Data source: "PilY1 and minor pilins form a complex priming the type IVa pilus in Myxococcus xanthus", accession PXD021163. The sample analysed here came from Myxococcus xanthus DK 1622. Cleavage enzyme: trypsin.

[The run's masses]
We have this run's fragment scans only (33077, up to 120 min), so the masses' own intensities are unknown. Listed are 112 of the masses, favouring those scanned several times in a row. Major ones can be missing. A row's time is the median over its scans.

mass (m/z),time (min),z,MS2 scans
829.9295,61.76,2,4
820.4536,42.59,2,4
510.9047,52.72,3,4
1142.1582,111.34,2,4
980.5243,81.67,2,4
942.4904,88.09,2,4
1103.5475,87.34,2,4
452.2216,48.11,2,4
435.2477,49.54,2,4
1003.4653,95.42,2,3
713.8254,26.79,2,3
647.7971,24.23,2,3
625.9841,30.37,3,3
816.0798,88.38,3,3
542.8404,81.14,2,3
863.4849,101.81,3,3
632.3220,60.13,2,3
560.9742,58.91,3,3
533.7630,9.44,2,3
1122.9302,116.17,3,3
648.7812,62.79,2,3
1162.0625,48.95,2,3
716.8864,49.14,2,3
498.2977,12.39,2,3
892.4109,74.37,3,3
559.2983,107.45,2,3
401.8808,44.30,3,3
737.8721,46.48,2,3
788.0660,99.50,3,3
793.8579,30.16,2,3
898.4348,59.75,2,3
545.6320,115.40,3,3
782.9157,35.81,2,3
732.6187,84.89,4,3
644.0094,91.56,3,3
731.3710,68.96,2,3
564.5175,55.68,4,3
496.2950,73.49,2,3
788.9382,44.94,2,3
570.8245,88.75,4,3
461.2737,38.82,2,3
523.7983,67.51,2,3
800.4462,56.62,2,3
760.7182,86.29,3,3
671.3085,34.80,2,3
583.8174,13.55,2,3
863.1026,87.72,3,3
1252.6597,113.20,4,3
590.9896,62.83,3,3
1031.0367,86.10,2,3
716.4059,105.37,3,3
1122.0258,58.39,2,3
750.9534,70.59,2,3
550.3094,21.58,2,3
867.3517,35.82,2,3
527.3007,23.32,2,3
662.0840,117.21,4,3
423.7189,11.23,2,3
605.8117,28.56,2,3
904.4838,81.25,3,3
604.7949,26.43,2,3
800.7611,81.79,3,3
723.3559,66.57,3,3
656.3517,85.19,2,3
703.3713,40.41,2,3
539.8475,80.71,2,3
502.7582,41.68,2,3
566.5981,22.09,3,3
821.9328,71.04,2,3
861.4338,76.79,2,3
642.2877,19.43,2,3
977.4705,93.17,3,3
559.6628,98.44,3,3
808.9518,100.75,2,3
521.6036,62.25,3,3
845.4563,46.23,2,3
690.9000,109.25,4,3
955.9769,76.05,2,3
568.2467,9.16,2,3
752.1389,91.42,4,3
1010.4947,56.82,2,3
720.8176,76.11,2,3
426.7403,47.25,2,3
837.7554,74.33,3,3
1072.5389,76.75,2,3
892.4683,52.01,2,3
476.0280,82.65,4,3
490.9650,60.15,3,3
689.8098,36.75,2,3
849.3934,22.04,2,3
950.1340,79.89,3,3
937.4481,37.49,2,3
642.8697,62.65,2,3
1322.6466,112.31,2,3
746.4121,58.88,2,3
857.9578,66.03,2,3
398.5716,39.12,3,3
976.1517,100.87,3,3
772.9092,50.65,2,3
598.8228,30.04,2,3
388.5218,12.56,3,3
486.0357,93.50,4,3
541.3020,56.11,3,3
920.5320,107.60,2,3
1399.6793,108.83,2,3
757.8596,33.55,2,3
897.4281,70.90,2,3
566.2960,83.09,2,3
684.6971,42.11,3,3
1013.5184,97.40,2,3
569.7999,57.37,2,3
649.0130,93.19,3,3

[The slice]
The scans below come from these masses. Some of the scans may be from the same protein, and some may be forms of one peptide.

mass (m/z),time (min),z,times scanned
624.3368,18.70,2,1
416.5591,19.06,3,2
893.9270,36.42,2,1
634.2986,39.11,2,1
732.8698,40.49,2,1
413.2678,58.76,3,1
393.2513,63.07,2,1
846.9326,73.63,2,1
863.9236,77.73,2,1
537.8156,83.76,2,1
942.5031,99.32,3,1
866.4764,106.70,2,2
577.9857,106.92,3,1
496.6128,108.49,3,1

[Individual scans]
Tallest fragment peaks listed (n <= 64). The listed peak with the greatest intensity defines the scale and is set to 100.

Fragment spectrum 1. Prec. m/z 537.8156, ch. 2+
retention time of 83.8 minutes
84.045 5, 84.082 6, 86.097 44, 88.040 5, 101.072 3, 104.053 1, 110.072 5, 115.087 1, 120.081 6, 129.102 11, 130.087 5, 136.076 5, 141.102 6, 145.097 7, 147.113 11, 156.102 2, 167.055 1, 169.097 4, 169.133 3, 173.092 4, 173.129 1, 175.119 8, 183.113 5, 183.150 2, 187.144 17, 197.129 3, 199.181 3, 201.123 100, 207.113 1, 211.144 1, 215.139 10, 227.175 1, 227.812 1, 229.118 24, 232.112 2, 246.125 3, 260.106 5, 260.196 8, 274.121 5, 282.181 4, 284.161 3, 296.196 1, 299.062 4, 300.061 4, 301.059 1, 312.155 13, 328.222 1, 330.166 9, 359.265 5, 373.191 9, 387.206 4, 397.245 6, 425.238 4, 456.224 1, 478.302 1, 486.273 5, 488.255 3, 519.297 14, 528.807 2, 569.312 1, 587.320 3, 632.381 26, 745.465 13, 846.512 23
Annotated peaks:
y1 +K 147.113
y2 +L 260.196
y3 +V 359.265
y4 +C[Carbamidomethyl] 519.297
y5 +I 632.381
y6 +L 745.465
y7 +T 846.512
b2 +DL 229.118
b3 +T 330.166
y1-18 129.102
y1-17 130.087
b3-18 312.155
b4-18 425.238
a1 88.040
a2 201.123
prec-18^2 528.807
LT-28 internal 187.144
LT-18 internal 197.129
LI-28 internal 199.181
LT internal 215.139
LI internal 227.175
C[Carbamidomethyl]V-28 internal 232.112
C[Carbamidomethyl]V internal 260.106
IC[Carbamidomethyl] internal 274.121
LTL internal 328.222
IC[Carbamidomethyl]V internal 373.191
LIC[Carbamidomethyl] internal 387.206
LIC[Carbamidomethyl]V internal 486.273
TLIC[Carbamidomethyl] internal 488.255
Imm-K-17 84.082
Imm-L/I 86.097
Possible sequences:
1. DLTLIC[Carbamidomethyl]VLK: 99%
Protein: Hypoxanthine phosphoribosyltransferase (hpt, Q1D299)

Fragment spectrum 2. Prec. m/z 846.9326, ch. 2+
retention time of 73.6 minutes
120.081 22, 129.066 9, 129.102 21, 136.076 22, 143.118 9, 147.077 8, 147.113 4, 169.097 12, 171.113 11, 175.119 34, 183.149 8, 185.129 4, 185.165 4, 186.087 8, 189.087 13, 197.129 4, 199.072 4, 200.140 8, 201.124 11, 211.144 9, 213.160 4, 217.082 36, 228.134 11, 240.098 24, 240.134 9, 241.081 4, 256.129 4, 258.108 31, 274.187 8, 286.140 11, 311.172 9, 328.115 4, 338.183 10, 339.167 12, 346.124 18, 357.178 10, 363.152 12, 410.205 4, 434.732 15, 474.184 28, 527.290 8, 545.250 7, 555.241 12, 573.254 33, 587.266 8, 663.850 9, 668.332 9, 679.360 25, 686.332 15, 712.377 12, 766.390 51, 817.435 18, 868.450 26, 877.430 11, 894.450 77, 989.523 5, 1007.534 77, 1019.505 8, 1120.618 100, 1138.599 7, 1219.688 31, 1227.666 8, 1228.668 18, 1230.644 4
Annotated peaks:
y1 +R 175.119
y2 +Y 338.183
y5 +PLM 679.360
y6 +S 766.390
y7 +Q 894.450
y8 +I 1007.534
y9 +L 1120.618
y10 +V 1219.688
b2 +SE 217.082
b3 +E 346.124
b4 +Q 474.184
b5 +V 573.254
b6 +L 686.332
y7-17 877.430
y8-18 989.523
b2-18 199.072
b3-18 328.115
b5-18 555.241
b6-18 668.332
a2 189.087
PL-28 internal 183.149
VL-28 internal 185.165
QV-28 internal 200.140
PL internal 211.144
VL internal 213.160
QV internal 228.134
EQ-18 internal 240.098
EQ internal 258.108
EQV-18 internal 339.167
EQV internal 357.178
Imm-Y 136.076
Possible sequences:
1. SEEQVLIQSPLMYR: 99%
Protein: Uncharacterized protein (MXAN_7088, Q1CWM2)

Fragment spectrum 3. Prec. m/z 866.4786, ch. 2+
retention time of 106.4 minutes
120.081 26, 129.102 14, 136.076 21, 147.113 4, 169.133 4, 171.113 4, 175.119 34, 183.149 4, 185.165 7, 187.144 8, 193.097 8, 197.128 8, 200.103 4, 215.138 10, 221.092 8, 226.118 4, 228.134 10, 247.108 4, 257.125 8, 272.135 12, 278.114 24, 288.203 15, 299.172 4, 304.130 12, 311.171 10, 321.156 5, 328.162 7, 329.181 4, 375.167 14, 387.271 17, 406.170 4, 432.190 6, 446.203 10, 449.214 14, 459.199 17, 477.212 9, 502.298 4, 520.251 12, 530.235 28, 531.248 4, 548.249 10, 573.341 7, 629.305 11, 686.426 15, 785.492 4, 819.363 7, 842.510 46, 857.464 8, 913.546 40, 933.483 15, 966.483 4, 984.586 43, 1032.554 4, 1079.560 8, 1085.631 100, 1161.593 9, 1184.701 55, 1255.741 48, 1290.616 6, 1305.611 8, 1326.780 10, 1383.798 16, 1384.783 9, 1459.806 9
Annotated peaks:
y1 +R 175.119
y2 +L 288.203
y3 +V 387.271
y4 +D 502.298
y5 +A 573.341
y6 +L 686.426
y7 +V 785.492
y8 +G 842.510
y9 +A 913.546
y10 +A 984.586
y11 +T 1085.631
y12 +V 1184.701
y13 +A 1255.741
y14 +A 1326.780
y15 +G 1383.798
b2 +GY 221.092
b3 +G 278.114
b5 +AG 406.170
b6 +A 477.212
b7 +A 548.249
b6-18 459.199
b7-18 530.235
b8-18 629.305
a2 193.097
a6 449.214
a7 520.251
prec-18^2 857.464
AV internal 171.113
AGA internal 200.103
GAGA internal 257.125
GAAV internal 299.172
Imm-Y 136.076
Possible sequences:
1. GYGAGAAVTAAGVLADVLR: 90%
Protein: Aspartate kinase/homoserine dehydrogenase (MXAN_2278, Q1DA24)
Looks chimeric with: GGITLEEVGEIMNLTR, 2+, precursor 866.46. Ions: b3 228.134, b4 329.181, y8 933.483, y9 1032.554, y10 1161.593

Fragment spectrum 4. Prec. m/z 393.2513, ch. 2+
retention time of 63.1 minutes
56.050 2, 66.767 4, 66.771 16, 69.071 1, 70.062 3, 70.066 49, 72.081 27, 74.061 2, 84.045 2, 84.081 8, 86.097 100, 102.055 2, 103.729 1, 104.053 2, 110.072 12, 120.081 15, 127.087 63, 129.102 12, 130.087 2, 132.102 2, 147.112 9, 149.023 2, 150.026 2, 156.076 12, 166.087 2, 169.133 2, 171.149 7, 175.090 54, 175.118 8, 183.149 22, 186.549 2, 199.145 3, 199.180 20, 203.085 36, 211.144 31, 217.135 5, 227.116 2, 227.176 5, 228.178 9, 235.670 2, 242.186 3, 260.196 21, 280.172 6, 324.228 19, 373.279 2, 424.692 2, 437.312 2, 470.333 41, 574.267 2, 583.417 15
Annotated peaks:
y1 +K 147.112
y2 +L 260.196
y3 +L 373.279
y4 +P 470.333
y4^2 235.670
y5 +I 583.417
b2 +AM 203.085
y1-18 129.102
y1-17 130.087
y2-18 242.186
a2 175.090
IP-28 internal 183.149
LL-28 internal 199.180
IP internal 211.144
LL internal 227.176
IPL internal 324.228
IPLL internal 437.312
Imm-P 70.066
Imm-K-17 84.081
Imm-L/I 86.097
Imm-M 104.053
Possible sequences:
1. AMIPLLK: 99%
Protein: Peroxisomal trans-2-enoyl-CoA reductase (MXAN_0078, Q1DG62)

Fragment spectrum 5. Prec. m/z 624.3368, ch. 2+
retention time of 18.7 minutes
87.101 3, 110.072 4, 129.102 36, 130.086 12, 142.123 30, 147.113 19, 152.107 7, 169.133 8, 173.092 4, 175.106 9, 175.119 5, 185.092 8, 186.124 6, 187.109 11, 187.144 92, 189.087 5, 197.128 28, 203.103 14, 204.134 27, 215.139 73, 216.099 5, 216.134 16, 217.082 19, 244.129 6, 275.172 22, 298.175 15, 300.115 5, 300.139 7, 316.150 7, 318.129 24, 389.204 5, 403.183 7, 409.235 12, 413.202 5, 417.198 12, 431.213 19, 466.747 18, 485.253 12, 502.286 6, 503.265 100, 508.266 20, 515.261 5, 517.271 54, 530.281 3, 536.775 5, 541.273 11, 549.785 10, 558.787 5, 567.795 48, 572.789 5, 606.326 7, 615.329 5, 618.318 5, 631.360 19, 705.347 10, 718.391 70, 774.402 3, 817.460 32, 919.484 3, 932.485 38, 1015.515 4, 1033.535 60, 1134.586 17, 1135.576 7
Annotated peaks:
y1 +K 147.113
y2 +G 204.134
y3 +A 275.172
y5 +PM 503.265
y6 +K 631.360
y7 +S 718.391
y8 +V 817.460
y8^2 409.235
y9 +D 932.485
y9^2 466.747
y10 +T 1033.535
y10^2 517.271
y11 +T 1134.586
y11^2 567.795
b2 +IT 215.139
b4 +TD 431.213
b5 +V 530.281
y1-18 129.102
y1-17 130.086
y2-18 186.124
y2-17 187.109
y10-18 1015.515
y10-18^2 508.266
y11-18^2 558.787
b2-18 197.128
b3-18 298.175
b4-18 413.202
a2 187.144
a5 502.286
prec-18^2 615.329
TT-28 internal 175.106
TT-18 internal 185.092
TD-28 internal 189.087
TT internal 203.103
SK internal 216.134
TD internal 217.082
PMA internal 300.139
TDV internal 316.150
TTD internal 318.129
TDVS internal 403.183
TTDV internal 417.198
Possible sequences:
1. ITTDVSKPMAGK: 99%
Protein: Hypoxanthine phosphoribosyltransferase (hpt, Q1D299)

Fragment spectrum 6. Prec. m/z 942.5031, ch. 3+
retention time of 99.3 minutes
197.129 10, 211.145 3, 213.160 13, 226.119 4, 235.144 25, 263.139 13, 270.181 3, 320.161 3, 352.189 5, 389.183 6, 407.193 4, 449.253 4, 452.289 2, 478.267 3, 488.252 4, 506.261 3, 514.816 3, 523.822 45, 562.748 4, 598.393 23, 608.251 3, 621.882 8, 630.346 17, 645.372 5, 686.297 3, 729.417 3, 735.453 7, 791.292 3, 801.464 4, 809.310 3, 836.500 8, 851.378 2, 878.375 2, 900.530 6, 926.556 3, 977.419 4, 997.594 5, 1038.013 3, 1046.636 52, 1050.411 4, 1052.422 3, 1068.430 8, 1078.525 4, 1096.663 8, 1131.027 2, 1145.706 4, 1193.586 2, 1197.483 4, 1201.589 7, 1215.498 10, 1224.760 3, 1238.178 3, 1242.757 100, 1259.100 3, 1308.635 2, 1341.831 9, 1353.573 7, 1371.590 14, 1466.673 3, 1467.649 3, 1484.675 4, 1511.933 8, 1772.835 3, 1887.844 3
Annotated peaks:
y6 598.393
y7 +H 735.453
y8 +T 836.500
y10 +PL 1046.636
y10^2 523.822
y11 +V 1145.706
y12 +P 1242.757
y12^2 621.882
y13 +V 1341.831
y15 +GL 1511.933
b2 +YV 263.139
b3 +G 320.161
b4 +S 407.193
b5 +V 506.261
b8 +TED 851.378
b10 +GC[Carbamidomethyl] 1068.430
b11 +F 1215.498
b13 +VG 1371.590
b14 +L 1484.675
y10-18^2 514.816
b4-18 389.183
b5-18 488.252
b10-18 1050.411
b11-18 1197.483
b13-18 1353.573
b14-18 1466.673
a2 235.144
a5 478.267
VP internal 197.129
PL internal 211.145
LV internal 213.160
VGL internal 270.181
PLTH internal 449.253
PLAAV internal 452.289
PVPLTH internal 645.372
Possible sequences:
1. YVGSVTEDGC[Carbamidomethyl]FVGLVPVPLTHPLAAVK: 99%
Protein: Aspartate kinase/homoserine dehydrogenase (MXAN_2278, Q1DA24)

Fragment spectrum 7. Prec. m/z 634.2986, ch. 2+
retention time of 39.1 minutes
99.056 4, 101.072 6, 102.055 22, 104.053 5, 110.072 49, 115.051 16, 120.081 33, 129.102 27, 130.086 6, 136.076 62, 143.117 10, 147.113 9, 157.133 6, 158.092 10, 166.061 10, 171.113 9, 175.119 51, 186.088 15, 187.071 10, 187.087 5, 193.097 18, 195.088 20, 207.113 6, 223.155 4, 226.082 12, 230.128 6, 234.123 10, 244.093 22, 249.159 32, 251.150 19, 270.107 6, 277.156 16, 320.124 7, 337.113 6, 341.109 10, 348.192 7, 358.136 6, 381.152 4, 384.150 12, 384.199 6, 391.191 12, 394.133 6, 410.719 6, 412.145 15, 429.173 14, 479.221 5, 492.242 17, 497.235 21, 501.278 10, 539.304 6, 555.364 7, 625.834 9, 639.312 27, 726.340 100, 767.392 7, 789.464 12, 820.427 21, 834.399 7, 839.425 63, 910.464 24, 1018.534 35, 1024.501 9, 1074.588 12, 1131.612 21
Annotated peaks:
y1 +R 175.119
y3 +SE 391.191
y4 +T 492.242
y5 +F 639.312
y6 +S 726.340
y7 +L 839.425
y8 +A 910.464
y9 +N 1024.501
b2 +GG 115.051
b3 +E 244.093
b4 +N 358.136
b5 +A 429.173
y1-17 158.092
b3-18 226.082
b4-17 341.109
b5-17 412.145
NA internal 186.088
GE internal 187.071
LSF internal 348.192
Imm-E 102.055
Imm-F 120.081
Possible sequences:
1. GGENALSFTSER: 99%
Protein: Aspartate kinase/homoserine dehydrogenase (MXAN_2278, Q1DA24)
Looks chimeric with: HGGEVAYPVALR, 2+, precursor 634.84. Ions: b2 195.088, b4 381.152, y5 555.364, y7 789.464, y10 1074.588, y11 1131.612

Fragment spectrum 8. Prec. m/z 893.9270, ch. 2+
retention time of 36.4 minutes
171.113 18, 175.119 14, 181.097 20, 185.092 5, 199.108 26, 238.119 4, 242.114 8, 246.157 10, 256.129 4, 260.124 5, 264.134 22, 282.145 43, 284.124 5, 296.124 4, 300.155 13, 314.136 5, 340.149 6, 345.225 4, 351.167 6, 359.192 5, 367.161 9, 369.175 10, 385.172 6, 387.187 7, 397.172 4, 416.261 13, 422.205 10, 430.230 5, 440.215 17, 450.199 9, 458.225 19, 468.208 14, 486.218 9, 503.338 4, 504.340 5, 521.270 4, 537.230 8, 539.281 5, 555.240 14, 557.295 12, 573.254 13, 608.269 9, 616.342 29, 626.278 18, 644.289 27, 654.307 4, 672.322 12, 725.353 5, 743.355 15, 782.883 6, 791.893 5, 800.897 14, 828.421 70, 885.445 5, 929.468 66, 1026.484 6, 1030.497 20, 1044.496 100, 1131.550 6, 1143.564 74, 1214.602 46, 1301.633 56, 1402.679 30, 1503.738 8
Annotated peaks:
y1 +R 175.119
y2 +A 246.157
y3 +V 345.225
y4 +A 416.261
y6 +AE 616.342
y8 +PD 828.421
y9 +T 929.468
y10 +D 1044.496
y11 +V 1143.564
y12 +A 1214.602
y13 +S 1301.633
y14 +T 1402.679
y15 +T 1503.738
y16^2 +P 800.897
b3 +ADP 284.124
b4 +T 385.172
b5 +T 486.218
b6 +S 573.254
b7 +A 644.289
b8 +V 743.355
y10-18 1026.484
y16-18^2 791.893
b4-18 367.161
b5-18 468.208
b6-18 555.240
b7-18 626.278
b8-18 725.353
a3 256.129
a5 458.225
AV internal 171.113
PT-18 internal 181.097
PT internal 199.108
TSA-18 internal 242.114
TSA internal 260.124
PTT-18 internal 282.145
DPT-18 internal 296.124
PTT internal 300.155
DPT internal 314.136
TSAV internal 359.192
PTTS internal 387.187
PTTSAV internal 557.295
Possible sequences:
1. ADPTTSAVDTPDAEAVAR: 99%
Protein: Biopolymer transporter ExbD (MXAN_3005, Q1D809)

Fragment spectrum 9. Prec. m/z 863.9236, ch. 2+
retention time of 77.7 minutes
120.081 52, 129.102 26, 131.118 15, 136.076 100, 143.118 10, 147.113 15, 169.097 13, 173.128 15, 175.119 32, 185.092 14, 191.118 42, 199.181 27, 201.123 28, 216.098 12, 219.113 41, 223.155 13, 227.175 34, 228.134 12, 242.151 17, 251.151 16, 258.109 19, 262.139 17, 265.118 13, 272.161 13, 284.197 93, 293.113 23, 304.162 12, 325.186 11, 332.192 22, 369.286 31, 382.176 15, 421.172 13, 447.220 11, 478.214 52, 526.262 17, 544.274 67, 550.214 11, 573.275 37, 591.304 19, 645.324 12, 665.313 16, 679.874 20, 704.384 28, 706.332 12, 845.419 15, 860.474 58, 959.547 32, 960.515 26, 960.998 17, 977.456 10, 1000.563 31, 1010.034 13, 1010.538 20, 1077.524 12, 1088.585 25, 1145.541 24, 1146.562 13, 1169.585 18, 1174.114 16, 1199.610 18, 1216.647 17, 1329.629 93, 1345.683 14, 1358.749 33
Annotated peaks:
y1 +K 147.113
y2 +D 262.139
y4 +SE 478.214
y5 +I 591.304
y6 +L 704.384
y8 +GV 860.474
y9 +V 959.547
y10 +E 1088.585
y11 +Q 1216.647
y12 +E 1345.683
b2 +AF 219.113
b3 +Y 382.176
y1-18 129.102
y11-17 1199.610
a2 191.118
YEQ internal 421.172
YEQE internal 550.214
Imm-F 120.081
Imm-Y 136.076
Possible sequences:
1. AFYEQEVGVLISEDK: 90%
Protein: Hypoxanthine phosphoribosyltransferase (hpt, Q1D299)

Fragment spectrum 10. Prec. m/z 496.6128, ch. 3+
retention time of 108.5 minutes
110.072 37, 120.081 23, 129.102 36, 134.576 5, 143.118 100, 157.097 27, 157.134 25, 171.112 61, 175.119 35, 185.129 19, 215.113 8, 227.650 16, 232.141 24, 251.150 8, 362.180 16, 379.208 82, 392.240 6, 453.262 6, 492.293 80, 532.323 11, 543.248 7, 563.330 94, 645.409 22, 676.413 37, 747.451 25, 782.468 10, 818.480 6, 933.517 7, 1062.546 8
Annotated peaks:
y1 +R 175.119
y2 +G 232.141
y3 +F 379.208
y4 +L 492.293
y5 +A 563.330
y6 +L 676.413
y7 +A 747.451
y8 +A 818.480
y9 +D 933.517
y10 +E 1062.546
b2 +GI 171.112
y2-17 215.113
y3-17 362.180
a2 143.118
VG-28 internal 129.102
VG internal 157.097
AL-28 internal 157.134
AL internal 185.129
Imm-F 120.081
Possible sequences:
1. GIVGVEDAALALFGR: 99%
Protein: Glycosyl transferase family 51 domain-containing protein (MXAN_0754, Q1DEA3)

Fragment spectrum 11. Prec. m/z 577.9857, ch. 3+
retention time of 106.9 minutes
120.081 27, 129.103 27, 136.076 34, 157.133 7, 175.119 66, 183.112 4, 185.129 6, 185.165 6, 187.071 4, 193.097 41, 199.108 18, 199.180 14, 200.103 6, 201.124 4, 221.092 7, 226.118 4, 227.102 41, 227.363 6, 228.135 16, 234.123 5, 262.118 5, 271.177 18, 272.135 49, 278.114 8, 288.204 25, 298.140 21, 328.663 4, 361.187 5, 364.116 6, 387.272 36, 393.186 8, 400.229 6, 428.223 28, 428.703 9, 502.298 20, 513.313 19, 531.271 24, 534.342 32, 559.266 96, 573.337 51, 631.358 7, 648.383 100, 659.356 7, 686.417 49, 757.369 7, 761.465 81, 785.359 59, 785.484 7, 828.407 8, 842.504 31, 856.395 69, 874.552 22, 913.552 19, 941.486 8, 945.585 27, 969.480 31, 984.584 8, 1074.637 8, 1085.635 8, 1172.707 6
The same neutral mass as scan 3, in a different charge state and at about the same time. The peaks in common include scan 3's y4, y5, y6, y7, y8, y9, y10 and y11.
Annotated peaks:
y1 +R 175.119
y2 +L 288.204
y3 +V 387.272
y4 +D 502.298
y5 +A 573.337
y6 +L 686.417
y7 +V 785.484
y8 +G 842.504
y9 +A 913.552
y10 +A 984.584
y11 +T 1085.635
b2 +GY 221.092
b3 +G 278.114
y2-17 271.177
a2 193.097
AGA internal 200.103
AGV internal 228.135
Imm-Y 136.076
Possible sequences:
1. GYGAGAAVTAAGVLADVLR: 99%
Protein: Aspartate kinase/homoserine dehydrogenase (MXAN_2278, Q1DA24)

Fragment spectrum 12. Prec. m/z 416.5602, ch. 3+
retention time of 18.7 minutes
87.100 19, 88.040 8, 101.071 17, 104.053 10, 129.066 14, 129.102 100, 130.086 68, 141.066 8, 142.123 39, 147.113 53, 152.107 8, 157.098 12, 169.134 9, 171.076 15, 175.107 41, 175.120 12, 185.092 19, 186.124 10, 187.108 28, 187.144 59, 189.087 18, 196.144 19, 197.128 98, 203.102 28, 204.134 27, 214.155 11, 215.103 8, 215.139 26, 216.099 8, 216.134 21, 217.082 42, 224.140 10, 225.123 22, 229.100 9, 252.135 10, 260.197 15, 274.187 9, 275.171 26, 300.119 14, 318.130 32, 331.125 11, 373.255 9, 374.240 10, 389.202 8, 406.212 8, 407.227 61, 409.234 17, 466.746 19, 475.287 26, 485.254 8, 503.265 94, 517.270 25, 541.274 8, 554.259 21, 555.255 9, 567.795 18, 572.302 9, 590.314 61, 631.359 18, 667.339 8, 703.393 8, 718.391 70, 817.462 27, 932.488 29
Same neutral mass as scan 5, at another charge and at about the same time. Recurring here: that scan's y6, y7, y8, y8^2, y9, y9^2, y10^2 and y11^2.
Annotated peaks:
y1 +K 147.113
y2 +G 204.134
y3 +A 275.171
y4 +M 406.212
y5 +P 503.265
y5^2 252.135
y6 +K 631.359
y7 +S 718.391
y8 +V 817.462
y8^2 409.234
y9 +D 932.488
y9^2 466.746
y10^2 +T 517.270
y11^2 +T 567.795
b2 +IT 215.139
y1-18 129.102
y1-17 130.086
y2-18 186.124
y2-17 187.108
b2-18 197.128
a2 187.144
AG-28 internal 101.071
AG internal 129.066
TT-28 internal 175.107
TT-18 internal 185.092
TD-28 internal 189.087
TT internal 203.102
DV internal 215.103
SK internal 216.134
TD internal 217.082
PM internal 229.100
TTD-18 internal 300.119
TTD internal 318.130
Imm-D 88.040
Imm-M 104.053
Possible sequences:
1. ITTDVSKPMAGK: 99%
Protein: Hypoxanthine phosphoribosyltransferase (hpt, Q1D299)
Looks chimeric with: QLDTNLK, 2+, precursor 416.23. Ions: y2 260.197, y3 374.240, y4 475.287, y5 590.314, y6 703.393

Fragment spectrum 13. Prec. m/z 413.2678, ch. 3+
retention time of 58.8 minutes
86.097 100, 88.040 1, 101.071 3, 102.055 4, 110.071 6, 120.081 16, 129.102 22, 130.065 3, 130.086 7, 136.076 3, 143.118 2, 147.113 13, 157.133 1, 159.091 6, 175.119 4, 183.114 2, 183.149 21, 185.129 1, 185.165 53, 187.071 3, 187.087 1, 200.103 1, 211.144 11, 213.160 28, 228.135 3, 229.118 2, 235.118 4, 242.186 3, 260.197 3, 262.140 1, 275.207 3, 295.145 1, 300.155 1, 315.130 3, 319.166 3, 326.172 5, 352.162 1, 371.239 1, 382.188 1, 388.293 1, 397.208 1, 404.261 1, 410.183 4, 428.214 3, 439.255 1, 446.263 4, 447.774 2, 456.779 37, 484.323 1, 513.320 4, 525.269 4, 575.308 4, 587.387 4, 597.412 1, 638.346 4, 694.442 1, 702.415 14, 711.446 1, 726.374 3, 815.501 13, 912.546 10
Annotated peaks:
y1 +K 147.113
y2 +K 275.207
y3 +L 388.293
y5 +AQ 587.387
y6 +D 702.415
y7 +L 815.501
y8 +P 912.546
y8^2 456.779
y9^2 +L 513.320
b2 +LV 213.160
y1-18 129.102
y1-17 130.086
y8-18^2 447.774
a2 185.165
LP-28 internal 183.149
DA internal 187.071
AQ internal 200.103
LP internal 211.144
LD internal 229.118
LK internal 242.186
LDA internal 300.155
DAQ internal 315.130
PLD internal 326.172
PLDA internal 397.208
LDAQ internal 428.214
LPLD internal 439.255
PLDAQ internal 525.269
PLDAQL internal 638.346
Imm-L/I 86.097
Imm-D 88.040
Imm-Q 101.071
Possible sequences:
1. LVLPLDAQLKK: 99%
Protein: Biopolymer transporter ExbD (MXAN_3005, Q1D809)

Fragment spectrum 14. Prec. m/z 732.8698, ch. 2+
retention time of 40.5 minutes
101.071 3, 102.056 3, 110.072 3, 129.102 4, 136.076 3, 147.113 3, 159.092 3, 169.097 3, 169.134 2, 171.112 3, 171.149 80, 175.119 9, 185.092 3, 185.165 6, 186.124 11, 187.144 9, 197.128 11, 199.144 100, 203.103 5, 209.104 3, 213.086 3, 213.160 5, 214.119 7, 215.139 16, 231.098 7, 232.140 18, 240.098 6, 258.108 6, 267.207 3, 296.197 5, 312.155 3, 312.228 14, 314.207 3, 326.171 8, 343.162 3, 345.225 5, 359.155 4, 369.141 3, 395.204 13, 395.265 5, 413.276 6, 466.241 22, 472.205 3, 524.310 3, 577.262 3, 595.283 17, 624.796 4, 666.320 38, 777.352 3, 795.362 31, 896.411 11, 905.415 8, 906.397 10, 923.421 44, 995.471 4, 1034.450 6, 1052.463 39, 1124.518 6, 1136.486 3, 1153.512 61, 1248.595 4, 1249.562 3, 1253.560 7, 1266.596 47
Annotated peaks:
y1 +R 175.119
y2 +G 232.140
y3 +Y 395.204
y4 +A 466.241
y5 +E 595.283
y6 +A 666.320
y7 +E 795.362
y8 +Q 923.421
y9 +E 1052.463
y10 +T 1153.512
y10^2 577.262
y11 +L 1266.596
b2 +VV 199.144
b3 +L 312.228
b4 +T 413.276
y7-18 777.352
y8-18 905.415
y8-17 906.397
y9-18 1034.450
y10-17 1136.486
y11-18 1248.595
y11-17 1249.562
y11-18^2 624.796
b4-18 395.265
b5-18 524.310
a2 171.149
VL-28 internal 185.165
LT-28 internal 187.144
LT-18 internal 197.128
TE-28 internal 203.103
TE-18 internal 213.086
VL internal 213.160
LT internal 215.139
TE internal 231.098
EQ-18 internal 240.098
EQ internal 258.108
VLT-18 internal 296.197
VLT internal 314.207
TEQ internal 359.155
Imm-Q 101.071
Imm-E 102.056
Imm-Y 136.076
Possible sequences:
1. VVLTEQEAEAYGR: 99%
Protein: Uncharacterized protein (MXAN_7088, Q1CWM2)

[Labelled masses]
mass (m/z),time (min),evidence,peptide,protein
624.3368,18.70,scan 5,ITTDVSKPMAGK,hpt
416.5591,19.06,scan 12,ITTDVSKPMAGK,hpt
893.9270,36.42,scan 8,ADPTTSAVDTPDAEAVAR,Biopolymer transporter ExbD (Q1D809)
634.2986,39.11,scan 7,GGENALSFTSER,Aspartate kinase/homoserine dehydrogenase (Q1DA24)
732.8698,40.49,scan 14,VVLTEQEAEAYGR,Uncharacterized protein (Q1CWM2)
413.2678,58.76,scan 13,LVLPLDAQLKK,Biopolymer transporter ExbD (Q1D809)
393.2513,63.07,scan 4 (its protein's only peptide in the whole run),AMIPLLK,Peroxisomal trans-2-enoyl-CoA reductase (Q1DG62) (rests on one peptide)
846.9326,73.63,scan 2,SEEQVLIQSPLMYR,Uncharacterized protein (Q1CWM2)
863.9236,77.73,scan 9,AFYEQEVGVLISEDK,hpt
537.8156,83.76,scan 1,DLTLIC[Carbamidomethyl]VLK,hpt
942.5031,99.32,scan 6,YVGSVTEDGC[Carbamidomethyl]FVGLVPVPLTHPLAAVK,Aspartate kinase/homoserine dehydrogenase (Q1DA24)
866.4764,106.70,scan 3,GYGAGAAVTAAGVLADVLR,Aspartate kinase/homoserine dehydrogenase (Q1DA24)
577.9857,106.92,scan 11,GYGAGAAVTAAGVLADVLR,Aspartate kinase/homoserine dehydrogenase (Q1DA24)
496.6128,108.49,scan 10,GIVGVEDAALALFGR,Glycosyl transferase family 51 domain-containing protein (Q1DEA3)

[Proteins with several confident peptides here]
- Scans 1, 5, 9 and 12: 3 peptides of Hypoxanthine phosphoribosyltransferase (hpt, Q1D299). These scans cover residues 2-16, 36-44 and 83-94 of its 177 residues.
- Scans 2 and 14: 2 peptides of Uncharacterized protein (MXAN_7088, Q1CWM2). These scans cover residues 2-15 and 40-52 of its 79 residues.
- Scans 3, 6, 7 and 11: 3 peptides of Aspartate kinase/homoserine dehydrogenase (MXAN_2278, Q1DA24). These scans cover residues 746-784 and 794-812 of its 819 residues.
- Scans 8 and 13: 2 peptides of Biopolymer transporter ExbD (MXAN_3005, Q1D809). These scans cover residues 2-19 and 124-134 of its 193 residues.